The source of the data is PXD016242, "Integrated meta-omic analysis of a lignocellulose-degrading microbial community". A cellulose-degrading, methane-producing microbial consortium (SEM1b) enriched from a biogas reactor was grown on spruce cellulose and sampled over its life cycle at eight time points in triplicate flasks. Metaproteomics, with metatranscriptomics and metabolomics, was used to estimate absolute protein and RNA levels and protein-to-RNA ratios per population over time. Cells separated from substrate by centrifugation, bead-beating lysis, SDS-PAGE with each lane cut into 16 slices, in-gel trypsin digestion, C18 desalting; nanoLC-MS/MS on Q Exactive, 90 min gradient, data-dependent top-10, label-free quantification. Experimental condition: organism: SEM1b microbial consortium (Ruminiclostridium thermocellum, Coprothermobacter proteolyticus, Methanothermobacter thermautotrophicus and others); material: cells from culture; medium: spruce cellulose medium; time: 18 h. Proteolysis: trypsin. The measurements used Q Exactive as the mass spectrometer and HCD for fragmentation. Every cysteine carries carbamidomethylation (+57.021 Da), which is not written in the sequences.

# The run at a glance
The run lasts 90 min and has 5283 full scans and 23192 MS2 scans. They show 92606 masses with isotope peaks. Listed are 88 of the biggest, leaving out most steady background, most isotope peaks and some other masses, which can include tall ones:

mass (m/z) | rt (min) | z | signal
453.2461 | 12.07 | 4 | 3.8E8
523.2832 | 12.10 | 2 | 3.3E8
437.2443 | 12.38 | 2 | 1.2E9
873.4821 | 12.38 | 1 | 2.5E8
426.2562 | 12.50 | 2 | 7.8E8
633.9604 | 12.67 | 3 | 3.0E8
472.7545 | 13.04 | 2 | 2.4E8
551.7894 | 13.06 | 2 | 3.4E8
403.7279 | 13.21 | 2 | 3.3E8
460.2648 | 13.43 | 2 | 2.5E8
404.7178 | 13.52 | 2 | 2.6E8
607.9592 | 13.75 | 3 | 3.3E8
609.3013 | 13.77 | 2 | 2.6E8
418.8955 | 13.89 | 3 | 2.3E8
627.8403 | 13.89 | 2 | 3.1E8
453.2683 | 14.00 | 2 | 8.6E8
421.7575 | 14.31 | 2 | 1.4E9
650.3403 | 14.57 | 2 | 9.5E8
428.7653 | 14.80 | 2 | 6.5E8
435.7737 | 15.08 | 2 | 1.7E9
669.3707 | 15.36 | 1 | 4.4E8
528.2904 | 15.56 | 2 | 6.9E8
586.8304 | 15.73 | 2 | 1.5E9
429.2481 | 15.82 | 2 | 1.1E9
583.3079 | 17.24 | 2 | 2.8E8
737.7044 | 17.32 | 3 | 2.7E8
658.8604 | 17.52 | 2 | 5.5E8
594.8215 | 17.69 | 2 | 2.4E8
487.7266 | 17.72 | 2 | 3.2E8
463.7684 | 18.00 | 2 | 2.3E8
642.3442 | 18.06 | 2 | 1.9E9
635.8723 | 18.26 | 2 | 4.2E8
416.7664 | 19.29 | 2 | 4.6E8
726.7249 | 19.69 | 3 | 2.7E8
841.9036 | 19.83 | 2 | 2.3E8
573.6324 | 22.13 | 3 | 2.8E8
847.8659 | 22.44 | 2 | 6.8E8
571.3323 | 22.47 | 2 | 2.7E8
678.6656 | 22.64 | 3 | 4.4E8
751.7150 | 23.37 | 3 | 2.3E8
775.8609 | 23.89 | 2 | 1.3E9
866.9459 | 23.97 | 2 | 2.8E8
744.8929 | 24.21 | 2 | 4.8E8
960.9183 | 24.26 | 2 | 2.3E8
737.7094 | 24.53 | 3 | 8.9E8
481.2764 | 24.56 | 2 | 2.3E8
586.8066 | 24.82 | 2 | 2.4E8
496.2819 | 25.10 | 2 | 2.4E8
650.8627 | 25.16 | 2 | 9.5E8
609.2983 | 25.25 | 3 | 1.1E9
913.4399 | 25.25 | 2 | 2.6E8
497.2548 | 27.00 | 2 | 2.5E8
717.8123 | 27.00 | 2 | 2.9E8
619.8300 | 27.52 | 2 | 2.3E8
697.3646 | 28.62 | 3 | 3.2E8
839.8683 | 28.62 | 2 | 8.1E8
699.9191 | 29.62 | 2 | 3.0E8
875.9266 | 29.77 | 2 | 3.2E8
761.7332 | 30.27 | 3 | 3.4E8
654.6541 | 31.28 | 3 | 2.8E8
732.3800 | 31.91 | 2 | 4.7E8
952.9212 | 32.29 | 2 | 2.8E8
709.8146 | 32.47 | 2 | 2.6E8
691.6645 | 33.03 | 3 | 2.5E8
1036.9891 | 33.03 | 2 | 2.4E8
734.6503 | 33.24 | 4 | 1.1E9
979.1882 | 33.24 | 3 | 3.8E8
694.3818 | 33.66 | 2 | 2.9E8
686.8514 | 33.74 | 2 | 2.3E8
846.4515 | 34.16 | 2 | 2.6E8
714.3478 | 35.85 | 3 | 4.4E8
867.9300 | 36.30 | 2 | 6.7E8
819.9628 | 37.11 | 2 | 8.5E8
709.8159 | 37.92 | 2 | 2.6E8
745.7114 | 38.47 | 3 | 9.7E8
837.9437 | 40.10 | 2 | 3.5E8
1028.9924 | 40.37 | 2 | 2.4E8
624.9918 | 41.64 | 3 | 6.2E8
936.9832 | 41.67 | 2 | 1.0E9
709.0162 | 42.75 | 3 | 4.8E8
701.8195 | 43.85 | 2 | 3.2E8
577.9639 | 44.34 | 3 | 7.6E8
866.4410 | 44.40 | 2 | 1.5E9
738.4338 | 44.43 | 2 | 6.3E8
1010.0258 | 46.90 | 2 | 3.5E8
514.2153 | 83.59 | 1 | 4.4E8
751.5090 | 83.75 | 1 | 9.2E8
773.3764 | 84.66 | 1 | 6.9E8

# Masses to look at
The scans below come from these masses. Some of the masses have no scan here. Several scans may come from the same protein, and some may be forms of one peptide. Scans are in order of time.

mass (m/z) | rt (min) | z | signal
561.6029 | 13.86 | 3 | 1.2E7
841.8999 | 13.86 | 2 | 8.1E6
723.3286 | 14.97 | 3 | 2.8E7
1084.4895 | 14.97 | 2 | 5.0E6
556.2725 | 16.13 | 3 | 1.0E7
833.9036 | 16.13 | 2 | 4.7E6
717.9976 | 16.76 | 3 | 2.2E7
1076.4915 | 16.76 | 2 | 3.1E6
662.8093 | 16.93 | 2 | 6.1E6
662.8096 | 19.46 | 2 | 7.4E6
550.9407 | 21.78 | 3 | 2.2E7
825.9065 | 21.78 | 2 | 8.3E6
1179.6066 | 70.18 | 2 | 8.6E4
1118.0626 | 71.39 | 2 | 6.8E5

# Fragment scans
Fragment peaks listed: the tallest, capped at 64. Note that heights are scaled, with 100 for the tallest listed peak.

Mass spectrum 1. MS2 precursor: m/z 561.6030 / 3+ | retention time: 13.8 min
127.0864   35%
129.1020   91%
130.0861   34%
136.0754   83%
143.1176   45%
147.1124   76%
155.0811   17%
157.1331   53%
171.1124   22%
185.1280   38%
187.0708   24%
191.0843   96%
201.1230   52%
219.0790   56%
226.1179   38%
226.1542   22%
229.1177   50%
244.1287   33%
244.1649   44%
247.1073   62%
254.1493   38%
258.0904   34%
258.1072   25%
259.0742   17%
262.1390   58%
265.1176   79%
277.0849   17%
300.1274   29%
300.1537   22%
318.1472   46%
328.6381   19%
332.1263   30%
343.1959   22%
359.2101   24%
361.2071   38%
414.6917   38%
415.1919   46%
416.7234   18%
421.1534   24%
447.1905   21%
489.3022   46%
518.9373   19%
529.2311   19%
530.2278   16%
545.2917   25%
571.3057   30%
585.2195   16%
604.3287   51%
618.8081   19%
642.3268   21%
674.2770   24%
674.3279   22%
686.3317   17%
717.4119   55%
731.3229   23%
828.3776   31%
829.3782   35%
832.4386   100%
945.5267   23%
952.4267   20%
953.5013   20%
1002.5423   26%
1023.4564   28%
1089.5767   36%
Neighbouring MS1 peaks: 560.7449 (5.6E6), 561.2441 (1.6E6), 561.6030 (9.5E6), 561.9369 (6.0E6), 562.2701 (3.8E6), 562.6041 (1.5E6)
Annotated peaks: 129.1020 (y1-H2O); 130.0861 (y1-NH3); 147.1124 (y1); 155.0811 (b2-CH4SO); 191.0843 (a2); 219.0790 (b2); 244.1287 (y2-H2O); 254.1493 (b3-CH4SO); 262.1390 (y2); 300.1537 (internal AVE); 318.1472 (b3); 343.1959 (y3-H2O); 359.2101 (y6++); 361.2071 (y3); 416.7234 (y7++); 447.1905 (b4); 489.3022 (y4); 530.2278 (b5-CH4SO); 545.2917 (y10++); 604.3287 (y5); 618.8081 (y11++); 674.2770 (b7-CH4SO); 674.3279 (y12-H2O++); 717.4119 (y6); 832.4386 (y7); 945.5267 (y8); 1002.5423 (y9); 1089.5767 (y10)
ID: M[Oxidation]AVEM[Oxidation]SGLDLDKVDK (99%)
From: 3-oxoacyl-[acyl-carrier-protein] synthase 2 (Cthe_0932, A3DDY7, Acetivibrio thermocellus)

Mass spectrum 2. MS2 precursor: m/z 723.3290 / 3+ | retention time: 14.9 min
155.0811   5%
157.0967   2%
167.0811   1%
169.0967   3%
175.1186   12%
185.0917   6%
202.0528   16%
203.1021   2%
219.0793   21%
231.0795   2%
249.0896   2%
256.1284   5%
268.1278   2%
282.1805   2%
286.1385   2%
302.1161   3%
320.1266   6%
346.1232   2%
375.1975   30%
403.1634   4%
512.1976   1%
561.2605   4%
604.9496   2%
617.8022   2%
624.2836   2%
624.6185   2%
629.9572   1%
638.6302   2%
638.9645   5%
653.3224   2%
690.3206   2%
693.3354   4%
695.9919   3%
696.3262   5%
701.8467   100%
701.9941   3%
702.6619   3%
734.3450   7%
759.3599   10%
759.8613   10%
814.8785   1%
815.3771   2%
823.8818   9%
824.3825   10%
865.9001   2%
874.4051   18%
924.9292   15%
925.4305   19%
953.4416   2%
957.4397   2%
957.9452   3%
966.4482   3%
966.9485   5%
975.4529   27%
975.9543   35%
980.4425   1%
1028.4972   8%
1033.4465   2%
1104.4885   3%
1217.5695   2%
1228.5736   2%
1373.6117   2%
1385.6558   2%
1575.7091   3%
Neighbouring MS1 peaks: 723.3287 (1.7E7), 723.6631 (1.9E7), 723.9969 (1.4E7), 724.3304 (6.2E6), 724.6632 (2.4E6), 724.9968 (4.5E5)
Annotated peaks: 155.0811 (b2-CH4SO); 169.0967 (internal PA); 175.1186 (y1); 185.0917 (internal TT-H2O); 203.1021 (internal TT); 219.0793 (b2); 231.0795 (internal M[Oxidation]T-H2O); 249.0896 (internal M[Oxidation]T); 256.1284 (b3-CH4SO); 282.1805 (internal PAL); 302.1161 (b3-H2O); 320.1266 (b3); 346.1232 (internal TED); 375.1975 (y3); 403.1634 (b4-H2O); 561.2605 (y9++); 617.8022 (y10++); 653.3224 (y11++); 693.3354 (y12-NH3++); 701.8467 (y12++); 701.9941 (prec-CH4SO+++); 734.3450 (y6); 759.3599 (y13++); 759.8613 (y13++ isotope); 814.8785 (y14-H2O++); 815.3771 (y14-H2O++ isotope); 823.8818 (y14++); 824.3825 (y14++ isotope); 865.9001 (y15-NH3++); 874.4051 (y15++); 924.9292 (y16++); 925.4305 (y16++ isotope); 966.4482 (y17-H2O++); 966.9485 (y17-H2O++ isotope); 975.4529 (y17++); 975.9543 (y17++ isotope); 1033.4465 (y8-NH3); 1104.4885 (y9-NH3); 1217.5695 (y10-NH3); 1385.6558 (y12-NH3)
ID: AM[Oxidation]TTTEDPALACRPFDAER (99%)
From: 3-oxoacyl-[acyl-carrier-protein] synthase 2 (Cthe_0932, A3DDY7, Acetivibrio thermocellus)

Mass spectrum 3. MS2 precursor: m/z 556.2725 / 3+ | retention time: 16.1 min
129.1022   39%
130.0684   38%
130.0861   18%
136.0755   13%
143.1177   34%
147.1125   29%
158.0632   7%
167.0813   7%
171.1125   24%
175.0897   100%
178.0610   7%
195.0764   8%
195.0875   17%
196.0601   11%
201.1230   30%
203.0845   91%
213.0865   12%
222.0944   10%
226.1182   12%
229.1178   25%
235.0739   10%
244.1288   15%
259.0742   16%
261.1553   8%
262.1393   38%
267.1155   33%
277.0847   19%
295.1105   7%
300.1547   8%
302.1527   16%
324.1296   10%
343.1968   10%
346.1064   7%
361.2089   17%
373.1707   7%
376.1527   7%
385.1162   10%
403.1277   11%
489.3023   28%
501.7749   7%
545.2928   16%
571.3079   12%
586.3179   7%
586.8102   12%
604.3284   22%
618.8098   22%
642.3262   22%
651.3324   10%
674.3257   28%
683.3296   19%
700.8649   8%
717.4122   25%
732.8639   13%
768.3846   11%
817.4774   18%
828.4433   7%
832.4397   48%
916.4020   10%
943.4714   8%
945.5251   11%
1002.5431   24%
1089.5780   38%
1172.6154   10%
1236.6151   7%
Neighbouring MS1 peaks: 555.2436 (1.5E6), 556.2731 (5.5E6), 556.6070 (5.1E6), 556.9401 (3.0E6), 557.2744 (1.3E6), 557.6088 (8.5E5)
Against scan 1, this peptide measures about 15.99 Da lighter. Recurring here: that scan's y5, y6, y7, y8, y9, y10, y10++ and y11++. Moved by the same mass: that scan's b2 to 203.0845, b3 to 302.1527.
Annotated peaks: 129.1022 (y1-H2O); 130.0861 (y1-NH3); 143.1177 (internal AV-CO); 147.1125 (y1); 171.1125 (internal AV); 175.0897 (a2); 201.1230 (internal VE-CO); 203.0845 (b2); 229.1178 (internal VE); 235.0739 (internal M[Oxidation]S); 244.1288 (y2-H2O); 259.0742 (internal EM[Oxidation]-H2O); 262.1393 (y2); 277.0847 (internal EM[Oxidation]); 300.1547 (internal AVE); 302.1527 (b3); 343.1968 (y3-H2O); 361.2089 (y3); 373.1707 (internal SGLD); 376.1527 (internal VEM[Oxidation]); 489.3023 (y4); 501.7749 (y9++); 545.2928 (y10++); 586.3179 (y5-H2O); 586.8102 (y11-CH4SO++); 604.3284 (y5); 618.8098 (y11++); 651.3324 (y12-CH4SO++); 674.3257 (y12-H2O++); 683.3296 (y12++); 700.8649 (y13-CH4SO++); 717.4122 (y6); 732.8639 (y13++); 768.3846 (y14++); 832.4397 (y7); 945.5251 (y8); 1002.5431 (y9); 1089.5780 (y10); 1172.6154 (y11-CH4SO); 1236.6151 (y11)
ID: MAVEM[Oxidation]SGLDLDKVDK (99%)
From: 3-oxoacyl-[acyl-carrier-protein] synthase 2 (Cthe_0932, A3DDY7, Acetivibrio thermocellus)

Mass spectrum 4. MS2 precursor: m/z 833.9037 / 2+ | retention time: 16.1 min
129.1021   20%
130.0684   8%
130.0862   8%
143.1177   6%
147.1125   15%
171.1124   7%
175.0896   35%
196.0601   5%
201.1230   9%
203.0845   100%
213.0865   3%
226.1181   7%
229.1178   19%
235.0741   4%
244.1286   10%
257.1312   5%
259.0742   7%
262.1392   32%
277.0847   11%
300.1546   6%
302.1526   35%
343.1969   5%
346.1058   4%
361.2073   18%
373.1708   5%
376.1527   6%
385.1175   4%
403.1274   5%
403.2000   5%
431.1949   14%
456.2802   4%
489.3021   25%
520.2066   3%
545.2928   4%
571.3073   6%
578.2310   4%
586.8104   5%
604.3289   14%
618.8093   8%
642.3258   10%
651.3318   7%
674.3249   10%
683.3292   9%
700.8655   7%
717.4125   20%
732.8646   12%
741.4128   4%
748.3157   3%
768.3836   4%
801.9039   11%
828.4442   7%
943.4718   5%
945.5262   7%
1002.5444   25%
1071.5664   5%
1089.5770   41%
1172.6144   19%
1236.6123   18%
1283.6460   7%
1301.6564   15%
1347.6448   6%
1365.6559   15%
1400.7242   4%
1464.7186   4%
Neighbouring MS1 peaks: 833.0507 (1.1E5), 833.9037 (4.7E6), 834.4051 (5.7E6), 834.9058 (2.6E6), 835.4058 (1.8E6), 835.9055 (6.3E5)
Same neutral mass as scan 3, in a different charge state and at about the same time. Recurring here: scan 3's y9, y10, y10++, y11, y11++, y12++, y13++ and y14++.
Annotated peaks: 129.1021 (y1-H2O); 130.0862 (y1-NH3); 143.1177 (internal AV-CO); 147.1125 (y1); 171.1124 (internal AV); 175.0896 (a2); 201.1230 (internal VE-CO); 203.0845 (b2); 229.1178 (internal VE); 235.0741 (internal M[Oxidation]S); 244.1286 (y2-H2O); 259.0742 (internal EM[Oxidation]-H2O); 262.1392 (y2); 277.0847 (internal EM[Oxidation]); 300.1546 (internal AVE); 302.1526 (b3); 343.1969 (y3-H2O); 361.2073 (y3); 373.1708 (internal SGLD); 376.1527 (internal VEM[Oxidation]); 403.2000 (a4); 431.1949 (b4); 456.2802 (internal LDKV); 489.3021 (y4); 545.2928 (y10++); 578.2310 (b5); 586.8104 (y11-CH4SO++); 604.3289 (y5); 618.8093 (y11++); 651.3318 (y12-CH4SO++); 674.3249 (y12-H2O++); 683.3292 (y12++); 700.8655 (y13-CH4SO++); 717.4125 (y6); 732.8646 (y13++); 768.3836 (y14++); 801.9039 (prec-CH4SO++); 945.5262 (y8); 1002.5444 (y9); 1071.5664 (y10-H2O); 1089.5770 (y10); 1172.6144 (y11-CH4SO); 1236.6123 (y11); 1301.6564 (y12-CH4SO); 1347.6448 (y12-H2O); 1365.6559 (y12); 1400.7242 (y13-CH4SO); 1464.7186 (y13)
ID: MAVEM[Oxidation]SGLDLDKVDK (99%)
From: 3-oxoacyl-[acyl-carrier-protein] synthase 2 (Cthe_0932, A3DDY7, Acetivibrio thermocellus)

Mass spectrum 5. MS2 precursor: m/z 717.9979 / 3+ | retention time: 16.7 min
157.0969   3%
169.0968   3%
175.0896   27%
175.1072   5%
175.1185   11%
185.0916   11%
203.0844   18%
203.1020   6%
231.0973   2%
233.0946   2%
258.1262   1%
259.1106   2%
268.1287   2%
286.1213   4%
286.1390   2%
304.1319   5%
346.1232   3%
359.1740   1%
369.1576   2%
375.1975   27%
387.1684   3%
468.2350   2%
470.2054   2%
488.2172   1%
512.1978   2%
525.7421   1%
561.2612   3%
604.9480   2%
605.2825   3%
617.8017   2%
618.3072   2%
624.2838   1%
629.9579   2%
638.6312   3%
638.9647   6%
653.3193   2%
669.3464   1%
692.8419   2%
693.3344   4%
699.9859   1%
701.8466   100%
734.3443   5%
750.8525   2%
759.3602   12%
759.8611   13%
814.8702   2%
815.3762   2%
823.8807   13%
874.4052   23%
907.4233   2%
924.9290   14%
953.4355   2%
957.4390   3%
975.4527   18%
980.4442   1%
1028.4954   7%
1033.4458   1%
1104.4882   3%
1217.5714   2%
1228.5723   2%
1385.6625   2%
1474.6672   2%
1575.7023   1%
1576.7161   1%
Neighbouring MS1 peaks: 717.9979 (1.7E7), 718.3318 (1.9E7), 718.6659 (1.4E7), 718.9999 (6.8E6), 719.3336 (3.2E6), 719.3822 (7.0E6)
Relative to scan 2, the neutral mass is about 15.99 Da lighter. Shared peaks include that scan's y9++, y10++, y11++, y12++, y13++, y14++, y15++ and y17++. Moved by the same mass: that scan's b2 to 203.0844, b3 to 304.1319.
Annotated peaks: 169.0968 (internal PA); 175.0896 (a2); 175.1072 (internal TT-CO); 175.1185 (y1); 185.0916 (internal TT-H2O); 203.0844 (b2); 203.1020 (internal TT); 231.0973 (internal TE); 233.0946 (internal MT); 286.1213 (b3-H2O); 304.1319 (b3); 346.1232 (internal TED); 375.1975 (y3); 387.1684 (b4-H2O); 488.2172 (b5-H2O); 525.7421 (y8++); 561.2612 (y9++); 617.8017 (y10++); 618.3072 (y10++ isotope); 653.3193 (y11++); 669.3464 (internal PALACR); 692.8419 (y12-H2O++); 693.3344 (y12-NH3++); 701.8466 (y12++); 734.3443 (y6); 750.8525 (y13-NH3++); 759.3602 (y13++); 759.8611 (y13++ isotope); 814.8702 (y14-H2O++); 815.3762 (y14-H2O++ isotope); 823.8807 (y14++); 874.4052 (y15++); 975.4527 (y17++); 1033.4458 (y8-NH3); 1104.4882 (y9-NH3); 1217.5714 (y10-NH3); 1385.6625 (y12-NH3)
ID: AMTTTEDPALACRPFDAER (99%)
From: 3-oxoacyl-[acyl-carrier-protein] synthase 2 (Cthe_0932, A3DDY7, Acetivibrio thermocellus)

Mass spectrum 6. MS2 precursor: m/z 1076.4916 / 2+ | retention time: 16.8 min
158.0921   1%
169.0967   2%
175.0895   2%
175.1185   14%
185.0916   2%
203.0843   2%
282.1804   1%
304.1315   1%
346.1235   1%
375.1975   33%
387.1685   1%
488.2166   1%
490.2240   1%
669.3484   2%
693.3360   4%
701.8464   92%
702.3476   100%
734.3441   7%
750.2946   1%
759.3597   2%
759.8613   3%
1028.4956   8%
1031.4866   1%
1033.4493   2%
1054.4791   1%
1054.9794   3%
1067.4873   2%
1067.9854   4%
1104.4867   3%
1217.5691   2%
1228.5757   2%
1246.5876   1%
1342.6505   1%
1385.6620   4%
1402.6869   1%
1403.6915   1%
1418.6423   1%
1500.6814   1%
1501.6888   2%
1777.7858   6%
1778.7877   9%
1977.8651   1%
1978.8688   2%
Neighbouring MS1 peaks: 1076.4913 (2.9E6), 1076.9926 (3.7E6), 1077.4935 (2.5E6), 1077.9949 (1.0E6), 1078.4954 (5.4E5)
Same neutral mass as scan 5, in a different charge state and at about the same time. Recurring here: that scan's b2, b3, y1, y3, y6, y12++ and y13++.
Annotated peaks: 158.0921 (y1-NH3); 169.0967 (internal PA); 175.0895 (a2); 175.1185 (y1); 203.0843 (b2); 282.1804 (internal PAL); 304.1315 (b3); 346.1235 (internal TED); 375.1975 (y3); 387.1685 (b4-H2O); 488.2166 (b5-H2O); 490.2240 (y4); 669.3484 (internal PALACR); 693.3360 (y12-NH3++); 701.8464 (y12++); 702.3476 (y12++ isotope); 734.3441 (y6); 750.2946 (b7); 759.3597 (y13++); 759.8613 (y13++ isotope); 1033.4493 (y8-NH3); 1067.4873 (prec-H2O++); 1067.9854 (prec-NH3++); 1104.4867 (y9-NH3); 1217.5691 (y10-NH3); 1385.6620 (y12-NH3); 1402.6869 (y12); 1403.6915 (y12 isotope); 1418.6423 (b13); 1500.6814 (y13-NH3); 1501.6888 (y13-NH3 isotope); 1777.7858 (b16); 1778.7877 (b16 isotope); 1977.8651 (b18); 1978.8688 (b18 isotope)
ID: AMTTTEDPALACRPFDAER (99%)
From: 3-oxoacyl-[acyl-carrier-protein] synthase 2 (Cthe_0932, A3DDY7, Acetivibrio thermocellus)

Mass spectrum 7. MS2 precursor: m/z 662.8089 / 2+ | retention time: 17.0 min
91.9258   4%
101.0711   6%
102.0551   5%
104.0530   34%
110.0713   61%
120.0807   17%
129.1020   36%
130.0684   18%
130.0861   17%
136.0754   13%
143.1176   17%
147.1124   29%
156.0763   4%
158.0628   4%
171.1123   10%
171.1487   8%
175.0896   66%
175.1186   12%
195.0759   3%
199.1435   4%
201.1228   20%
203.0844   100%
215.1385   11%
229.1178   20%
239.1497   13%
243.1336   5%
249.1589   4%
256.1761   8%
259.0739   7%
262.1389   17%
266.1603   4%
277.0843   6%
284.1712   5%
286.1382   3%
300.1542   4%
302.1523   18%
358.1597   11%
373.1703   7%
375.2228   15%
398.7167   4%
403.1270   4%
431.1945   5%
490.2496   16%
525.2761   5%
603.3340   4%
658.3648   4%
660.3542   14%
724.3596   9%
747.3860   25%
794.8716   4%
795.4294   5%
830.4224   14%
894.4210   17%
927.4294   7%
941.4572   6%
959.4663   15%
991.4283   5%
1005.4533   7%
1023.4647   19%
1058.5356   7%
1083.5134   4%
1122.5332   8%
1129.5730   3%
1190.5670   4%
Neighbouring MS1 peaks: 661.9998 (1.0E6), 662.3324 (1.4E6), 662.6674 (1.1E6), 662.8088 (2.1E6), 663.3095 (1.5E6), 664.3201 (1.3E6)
Relative to scan 4, the neutral mass is about 342.19 Da lighter. Recurring here: scan 4's b2, b3, b4, y1 and y2. Shifted by that mass: that scan's y6 to 375.2228 (y3 here), y8 to 603.3340 (y5 here), y9 to 660.3542 (y6 here), y10 to 747.3860 (y7 here), y11 to 894.4210 (y8 here).
Annotated peaks: 102.0551 (immonium E); 104.0530 (immonium M); 129.1020 (y1-H2O); 130.0861 (y1-NH3); 143.1176 (internal AV-CO); 147.1124 (y1); 171.1123 (internal AV); 175.0896 (a2); 201.1228 (internal VE-CO); 203.0844 (b2); 229.1178 (internal VE); 259.0739 (internal EM[Oxidation]-H2O); 262.1389 (y2); 277.0843 (internal EM[Oxidation]); 286.1382 (internal GLD); 300.1542 (internal AVE); 302.1523 (b3); 373.1703 (internal SGLD); 375.2228 (y3); 431.1945 (b4); 490.2496 (y4); 603.3340 (y5); 660.3542 (y6); 747.3860 (y7); 830.4224 (y8-CH4SO); 894.4210 (y8); 959.4663 (y9-CH4SO); 1005.4533 (y9-H2O); 1023.4647 (y9); 1058.5356 (y10-CH4SO); 1122.5332 (y10); 1129.5730 (y11-CH4SO)
ID: MAVEM[Oxidation]SGLDLDK (99%)
From: 3-oxoacyl-[acyl-carrier-protein] synthase 2 (Cthe_0932, A3DDY7, Acetivibrio thermocellus)

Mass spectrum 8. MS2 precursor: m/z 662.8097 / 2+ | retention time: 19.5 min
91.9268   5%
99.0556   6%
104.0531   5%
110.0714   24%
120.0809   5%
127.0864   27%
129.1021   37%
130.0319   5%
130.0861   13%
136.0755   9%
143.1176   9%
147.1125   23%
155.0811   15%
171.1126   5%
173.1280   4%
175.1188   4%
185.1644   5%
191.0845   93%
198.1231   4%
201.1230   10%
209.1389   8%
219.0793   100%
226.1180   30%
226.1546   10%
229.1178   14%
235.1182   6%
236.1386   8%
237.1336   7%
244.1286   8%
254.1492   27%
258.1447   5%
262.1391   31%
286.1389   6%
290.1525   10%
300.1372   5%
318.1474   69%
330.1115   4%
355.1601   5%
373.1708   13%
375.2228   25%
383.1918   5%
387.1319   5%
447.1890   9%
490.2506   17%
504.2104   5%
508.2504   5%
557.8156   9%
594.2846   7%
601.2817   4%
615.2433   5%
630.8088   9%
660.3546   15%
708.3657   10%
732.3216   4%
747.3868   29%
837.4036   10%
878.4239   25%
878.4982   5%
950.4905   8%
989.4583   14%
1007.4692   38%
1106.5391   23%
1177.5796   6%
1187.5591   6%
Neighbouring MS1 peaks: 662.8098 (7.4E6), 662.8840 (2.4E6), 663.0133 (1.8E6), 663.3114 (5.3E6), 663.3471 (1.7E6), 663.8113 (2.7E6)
The same precursor as scan 7, but 2 min later. A modification may sit on another residue here, which would move the fragments between the two sites. The peaks in common include scan 7's y1, y2, y3, y4, y6 and y7.
Annotated peaks: 104.0531 (immonium M); 129.1021 (y1-H2O); 130.0861 (y1-NH3); 147.1125 (y1); 155.0811 (b2-CH4SO); 191.0845 (a2); 201.1230 (internal VE-CO); 219.0793 (b2); 229.1178 (internal VE); 244.1286 (y2-H2O); 254.1492 (b3-CH4SO); 258.1447 (internal SGL); 262.1391 (y2); 286.1389 (internal GLD); 290.1525 (a3); 300.1372 (b3-H2O); 318.1474 (b3); 373.1708 (internal SGLD); 375.2228 (y3); 383.1918 (b4-CH4SO); 447.1890 (b4); 490.2506 (y4); 630.8088 (prec-CH4SO++); 660.3546 (y6); 747.3868 (y7); 878.4239 (y8); 989.4583 (y9-H2O); 1007.4692 (y9); 1106.5391 (y10); 1177.5796 (y11)
ID: M[Oxidation]AVEMSGLDLDK (99%)
From: 3-oxoacyl-[acyl-carrier-protein] synthase 2 (Cthe_0932, A3DDY7, Acetivibrio thermocellus)
Likely co-fragmented peptide: GLGHTGGTIDKLESIEGFR (3+), giving 171.1126 (b2); 175.1188 (y1); 508.2504 (y4); 708.3657 (y6); 837.4036 (y7); 950.4905 (y8)

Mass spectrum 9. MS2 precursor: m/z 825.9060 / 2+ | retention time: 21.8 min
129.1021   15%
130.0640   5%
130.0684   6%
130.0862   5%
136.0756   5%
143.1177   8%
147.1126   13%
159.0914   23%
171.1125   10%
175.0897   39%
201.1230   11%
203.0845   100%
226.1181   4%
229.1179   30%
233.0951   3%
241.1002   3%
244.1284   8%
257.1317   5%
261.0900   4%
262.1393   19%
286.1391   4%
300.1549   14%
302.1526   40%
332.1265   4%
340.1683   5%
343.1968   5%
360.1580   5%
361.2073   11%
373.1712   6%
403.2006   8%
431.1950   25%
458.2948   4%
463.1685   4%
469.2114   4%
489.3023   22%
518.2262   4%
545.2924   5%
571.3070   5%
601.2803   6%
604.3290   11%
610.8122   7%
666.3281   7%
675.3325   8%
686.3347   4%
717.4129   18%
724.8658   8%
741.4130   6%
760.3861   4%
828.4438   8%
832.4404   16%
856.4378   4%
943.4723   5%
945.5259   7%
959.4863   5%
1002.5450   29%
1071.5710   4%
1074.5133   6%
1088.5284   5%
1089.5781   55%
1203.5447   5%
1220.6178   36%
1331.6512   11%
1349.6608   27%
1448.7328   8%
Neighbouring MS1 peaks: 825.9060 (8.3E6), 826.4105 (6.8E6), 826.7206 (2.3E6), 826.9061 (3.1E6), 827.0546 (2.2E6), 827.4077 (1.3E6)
Relative to scan 4, the neutral mass is about 16.00 Da lighter. The peaks in common include that scan's y3, y4, y5, y6, y8, y9, y10 and y10++. Moved by the same mass, divided by the ion's charge: that scan's y11 to 1220.6178, y11++ to 610.8122, y12 to 1349.6608, y12++ to 675.3325, y13 to 1448.7328.
Annotated peaks: 129.1021 (y1-H2O); 130.0862 (y1-NH3); 143.1177 (internal AV-CO); 147.1126 (y1); 171.1125 (internal AV); 175.0897 (a2); 201.1230 (internal VE-CO); 203.0845 (b2); 229.1179 (internal VE); 233.0951 (internal EM-CO); 244.1284 (y2-H2O); 261.0900 (internal EM); 262.1393 (y2); 286.1391 (internal GLD); 300.1549 (internal AVE); 302.1526 (b3); 343.1968 (y3-H2O); 360.1580 (internal VEM); 361.2073 (y3); 373.1712 (internal SGLD); 403.2006 (a4); 431.1950 (b4); 489.3023 (y4); 545.2924 (y10++); 604.3290 (y5); 610.8122 (y11++); 666.3281 (y12-H2O++); 675.3325 (y12++); 686.3347 (b13-H2O++); 717.4129 (y6); 724.8658 (y13++); 760.3861 (y14++); 832.4404 (y7); 945.5259 (y8); 1002.5450 (y9); 1071.5710 (y10-H2O); 1089.5781 (y10); 1220.6178 (y11); 1331.6512 (y12-H2O); 1349.6608 (y12); 1448.7328 (y13)
ID: MAVEMSGLDLDKVDK (99%)
From: 3-oxoacyl-[acyl-carrier-protein] synthase 2 (Cthe_0932, A3DDY7, Acetivibrio thermocellus)

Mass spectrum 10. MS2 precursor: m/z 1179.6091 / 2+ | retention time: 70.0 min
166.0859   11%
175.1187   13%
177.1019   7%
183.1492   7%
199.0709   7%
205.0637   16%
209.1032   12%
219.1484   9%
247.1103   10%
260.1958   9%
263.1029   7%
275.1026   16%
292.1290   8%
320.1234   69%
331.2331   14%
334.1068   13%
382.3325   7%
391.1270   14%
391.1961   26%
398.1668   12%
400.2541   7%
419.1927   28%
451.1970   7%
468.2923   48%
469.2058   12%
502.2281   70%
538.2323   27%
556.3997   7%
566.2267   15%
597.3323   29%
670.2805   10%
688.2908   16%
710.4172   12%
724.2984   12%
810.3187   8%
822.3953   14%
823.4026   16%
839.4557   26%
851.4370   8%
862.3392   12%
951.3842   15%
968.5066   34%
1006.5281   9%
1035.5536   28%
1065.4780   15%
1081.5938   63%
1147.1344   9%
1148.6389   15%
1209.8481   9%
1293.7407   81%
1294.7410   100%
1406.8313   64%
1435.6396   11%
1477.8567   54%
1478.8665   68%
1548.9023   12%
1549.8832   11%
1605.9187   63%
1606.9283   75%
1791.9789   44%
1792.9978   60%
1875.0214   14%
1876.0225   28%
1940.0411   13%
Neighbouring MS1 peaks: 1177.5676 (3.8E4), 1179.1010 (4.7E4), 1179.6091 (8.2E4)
Annotated peaks: 205.0637 (internal M[Oxidation]G); 209.1032 (internal HA); 247.1103 (internal VM[Oxidation]); 260.1958 (y2); 292.1290 (a3); 320.1234 (b3); 331.2331 (y3); 334.1068 (internal M[Oxidation]GE); 391.1270 (internal M[Oxidation]GEG); 391.1961 (a4); 419.1927 (b4); 451.1970 (internal GFVM[Oxidation]); 468.2923 (y4); 502.2281 (b5-CH4SO); 538.2323 (a5); 566.2267 (b5); 597.3323 (y5); 688.2908 (b7-CH4SO); 710.4172 (y6); 839.4557 (y7); 862.3392 (b9-H2O); 951.3842 (b10); 968.5066 (y8); 1081.5938 (y9); 1293.7407 (y11); 1294.7410 (y11 isotope); 1406.8313 (y12); 1477.8567 (y13); 1478.8665 (y13 isotope); 1548.9023 (y14); 1605.9187 (y15); 1606.9283 (y15 isotope); 1791.9789 (y17); 1875.0214 (y18-CH4SO); 1876.0225 (y18-CH4SO isotope)
ID: N[Deamidated]GFVM[Oxidation]GEGAAILVLEELEHALK as its M+1 isotope (90%)
From: 3-oxoacyl-[acyl-carrier-protein] synthase 2 (Cthe_0932, A3DDY7, Acetivibrio thermocellus)

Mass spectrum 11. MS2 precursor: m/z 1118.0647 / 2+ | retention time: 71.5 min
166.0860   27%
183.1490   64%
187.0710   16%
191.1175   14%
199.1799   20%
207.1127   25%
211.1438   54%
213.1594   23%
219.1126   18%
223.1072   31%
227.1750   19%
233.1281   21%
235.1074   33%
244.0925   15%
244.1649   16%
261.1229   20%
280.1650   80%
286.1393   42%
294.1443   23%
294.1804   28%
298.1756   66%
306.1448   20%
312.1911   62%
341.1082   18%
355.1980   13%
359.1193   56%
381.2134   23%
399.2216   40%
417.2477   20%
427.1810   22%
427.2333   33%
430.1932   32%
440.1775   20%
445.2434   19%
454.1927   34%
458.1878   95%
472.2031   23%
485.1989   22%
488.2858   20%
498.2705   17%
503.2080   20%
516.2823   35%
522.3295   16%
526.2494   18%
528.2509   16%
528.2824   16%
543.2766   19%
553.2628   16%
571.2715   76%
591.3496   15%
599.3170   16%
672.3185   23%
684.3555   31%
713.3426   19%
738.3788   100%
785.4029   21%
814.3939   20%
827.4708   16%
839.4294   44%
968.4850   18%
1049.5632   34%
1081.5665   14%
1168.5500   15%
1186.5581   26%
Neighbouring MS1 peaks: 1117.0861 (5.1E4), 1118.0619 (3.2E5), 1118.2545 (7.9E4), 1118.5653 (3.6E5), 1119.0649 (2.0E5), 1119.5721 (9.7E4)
Annotated peaks: 166.0860 (y1); 223.1072 (y2); 244.0925 (b3); 280.1650 (internal PLS-H2O); 286.1393 (internal ADV); 294.1443 (y3); 294.1804 (internal PIT-H2O); 298.1756 (internal PLS); 306.1448 (internal SFA); 312.1911 (internal PIT); 341.1082 (b4-H2O); 359.1193 (b4); 399.2216 (internal ADVI); 430.1932 (a5); 440.1775 (b5-H2O); 445.2434 (internal PLSF); 458.1878 (b5); 516.2823 (internal PLSFA); 522.3295 (internal PITPL); 543.2766 (a6); 553.2628 (b6-H2O); 571.2715 (b6); 684.3555 (b7); 738.3788 (y7); 785.4029 (b8); 839.4294 (y8); 1049.5632 (y10); 1168.5500 (b13-H2O); 1186.5581 (b13)
ID: GDADVIITGGSEAPITPLSFAGF (99%)
From: 3-oxoacyl-[acyl-carrier-protein] synthase 2 (Cthe_0932, A3DDY7, Acetivibrio thermocellus)

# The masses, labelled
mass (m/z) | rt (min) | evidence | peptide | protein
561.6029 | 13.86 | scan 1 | M[Oxidation]AVEM[Oxidation]SGLDLDKVDK | 3-oxoacyl-[acyl-carrier-protein] synthase 2 (A3DDY7)
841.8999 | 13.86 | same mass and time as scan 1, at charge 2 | M[Oxidation]AVEM[Oxidation]SGLDLDKVDK | 3-oxoacyl-[acyl-carrier-protein] synthase 2 (A3DDY7)
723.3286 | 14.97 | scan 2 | AM[Oxidation]TTTEDPALACRPFDAER | 3-oxoacyl-[acyl-carrier-protein] synthase 2 (A3DDY7)
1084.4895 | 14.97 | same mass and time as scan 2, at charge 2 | AM[Oxidation]TTTEDPALACRPFDAER | 3-oxoacyl-[acyl-carrier-protein] synthase 2 (A3DDY7)
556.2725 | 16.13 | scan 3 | MAVEM[Oxidation]SGLDLDKVDK | 3-oxoacyl-[acyl-carrier-protein] synthase 2 (A3DDY7)
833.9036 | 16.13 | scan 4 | MAVEM[Oxidation]SGLDLDKVDK | 3-oxoacyl-[acyl-carrier-protein] synthase 2 (A3DDY7)
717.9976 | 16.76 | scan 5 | AMTTTEDPALACRPFDAER | 3-oxoacyl-[acyl-carrier-protein] synthase 2 (A3DDY7)
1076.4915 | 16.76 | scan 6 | AMTTTEDPALACRPFDAER | 3-oxoacyl-[acyl-carrier-protein] synthase 2 (A3DDY7)
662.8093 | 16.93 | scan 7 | MAVEM[Oxidation]SGLDLDK | 3-oxoacyl-[acyl-carrier-protein] synthase 2 (A3DDY7)
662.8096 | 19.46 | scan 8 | M[Oxidation]AVEMSGLDLDK | 3-oxoacyl-[acyl-carrier-protein] synthase 2 (A3DDY7)
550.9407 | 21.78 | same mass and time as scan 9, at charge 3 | MAVEMSGLDLDKVDK | 3-oxoacyl-[acyl-carrier-protein] synthase 2 (A3DDY7)
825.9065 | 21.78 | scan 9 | MAVEMSGLDLDKVDK | 3-oxoacyl-[acyl-carrier-protein] synthase 2 (A3DDY7)
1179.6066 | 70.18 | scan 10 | N[Deamidated]GFVM[Oxidation]GEGAAILVLEELEHALK as its M+1 isotope | 3-oxoacyl-[acyl-carrier-protein] synthase 2 (A3DDY7)
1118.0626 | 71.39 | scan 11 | GDADVIITGGSEAPITPLSFAGF | 3-oxoacyl-[acyl-carrier-protein] synthase 2 (A3DDY7)

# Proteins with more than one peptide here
- Scans 1, 2, 3, 4, 5, 6, 7, 8, 9, 10 and 11: 5 peptides of 3-oxoacyl-[acyl-carrier-protein] synthase 2 (Cthe_0932, A3DDY7, Acetivibrio thermocellus). These scans cover residues 83-97, 180-202 and 207-247 of its 411 residues.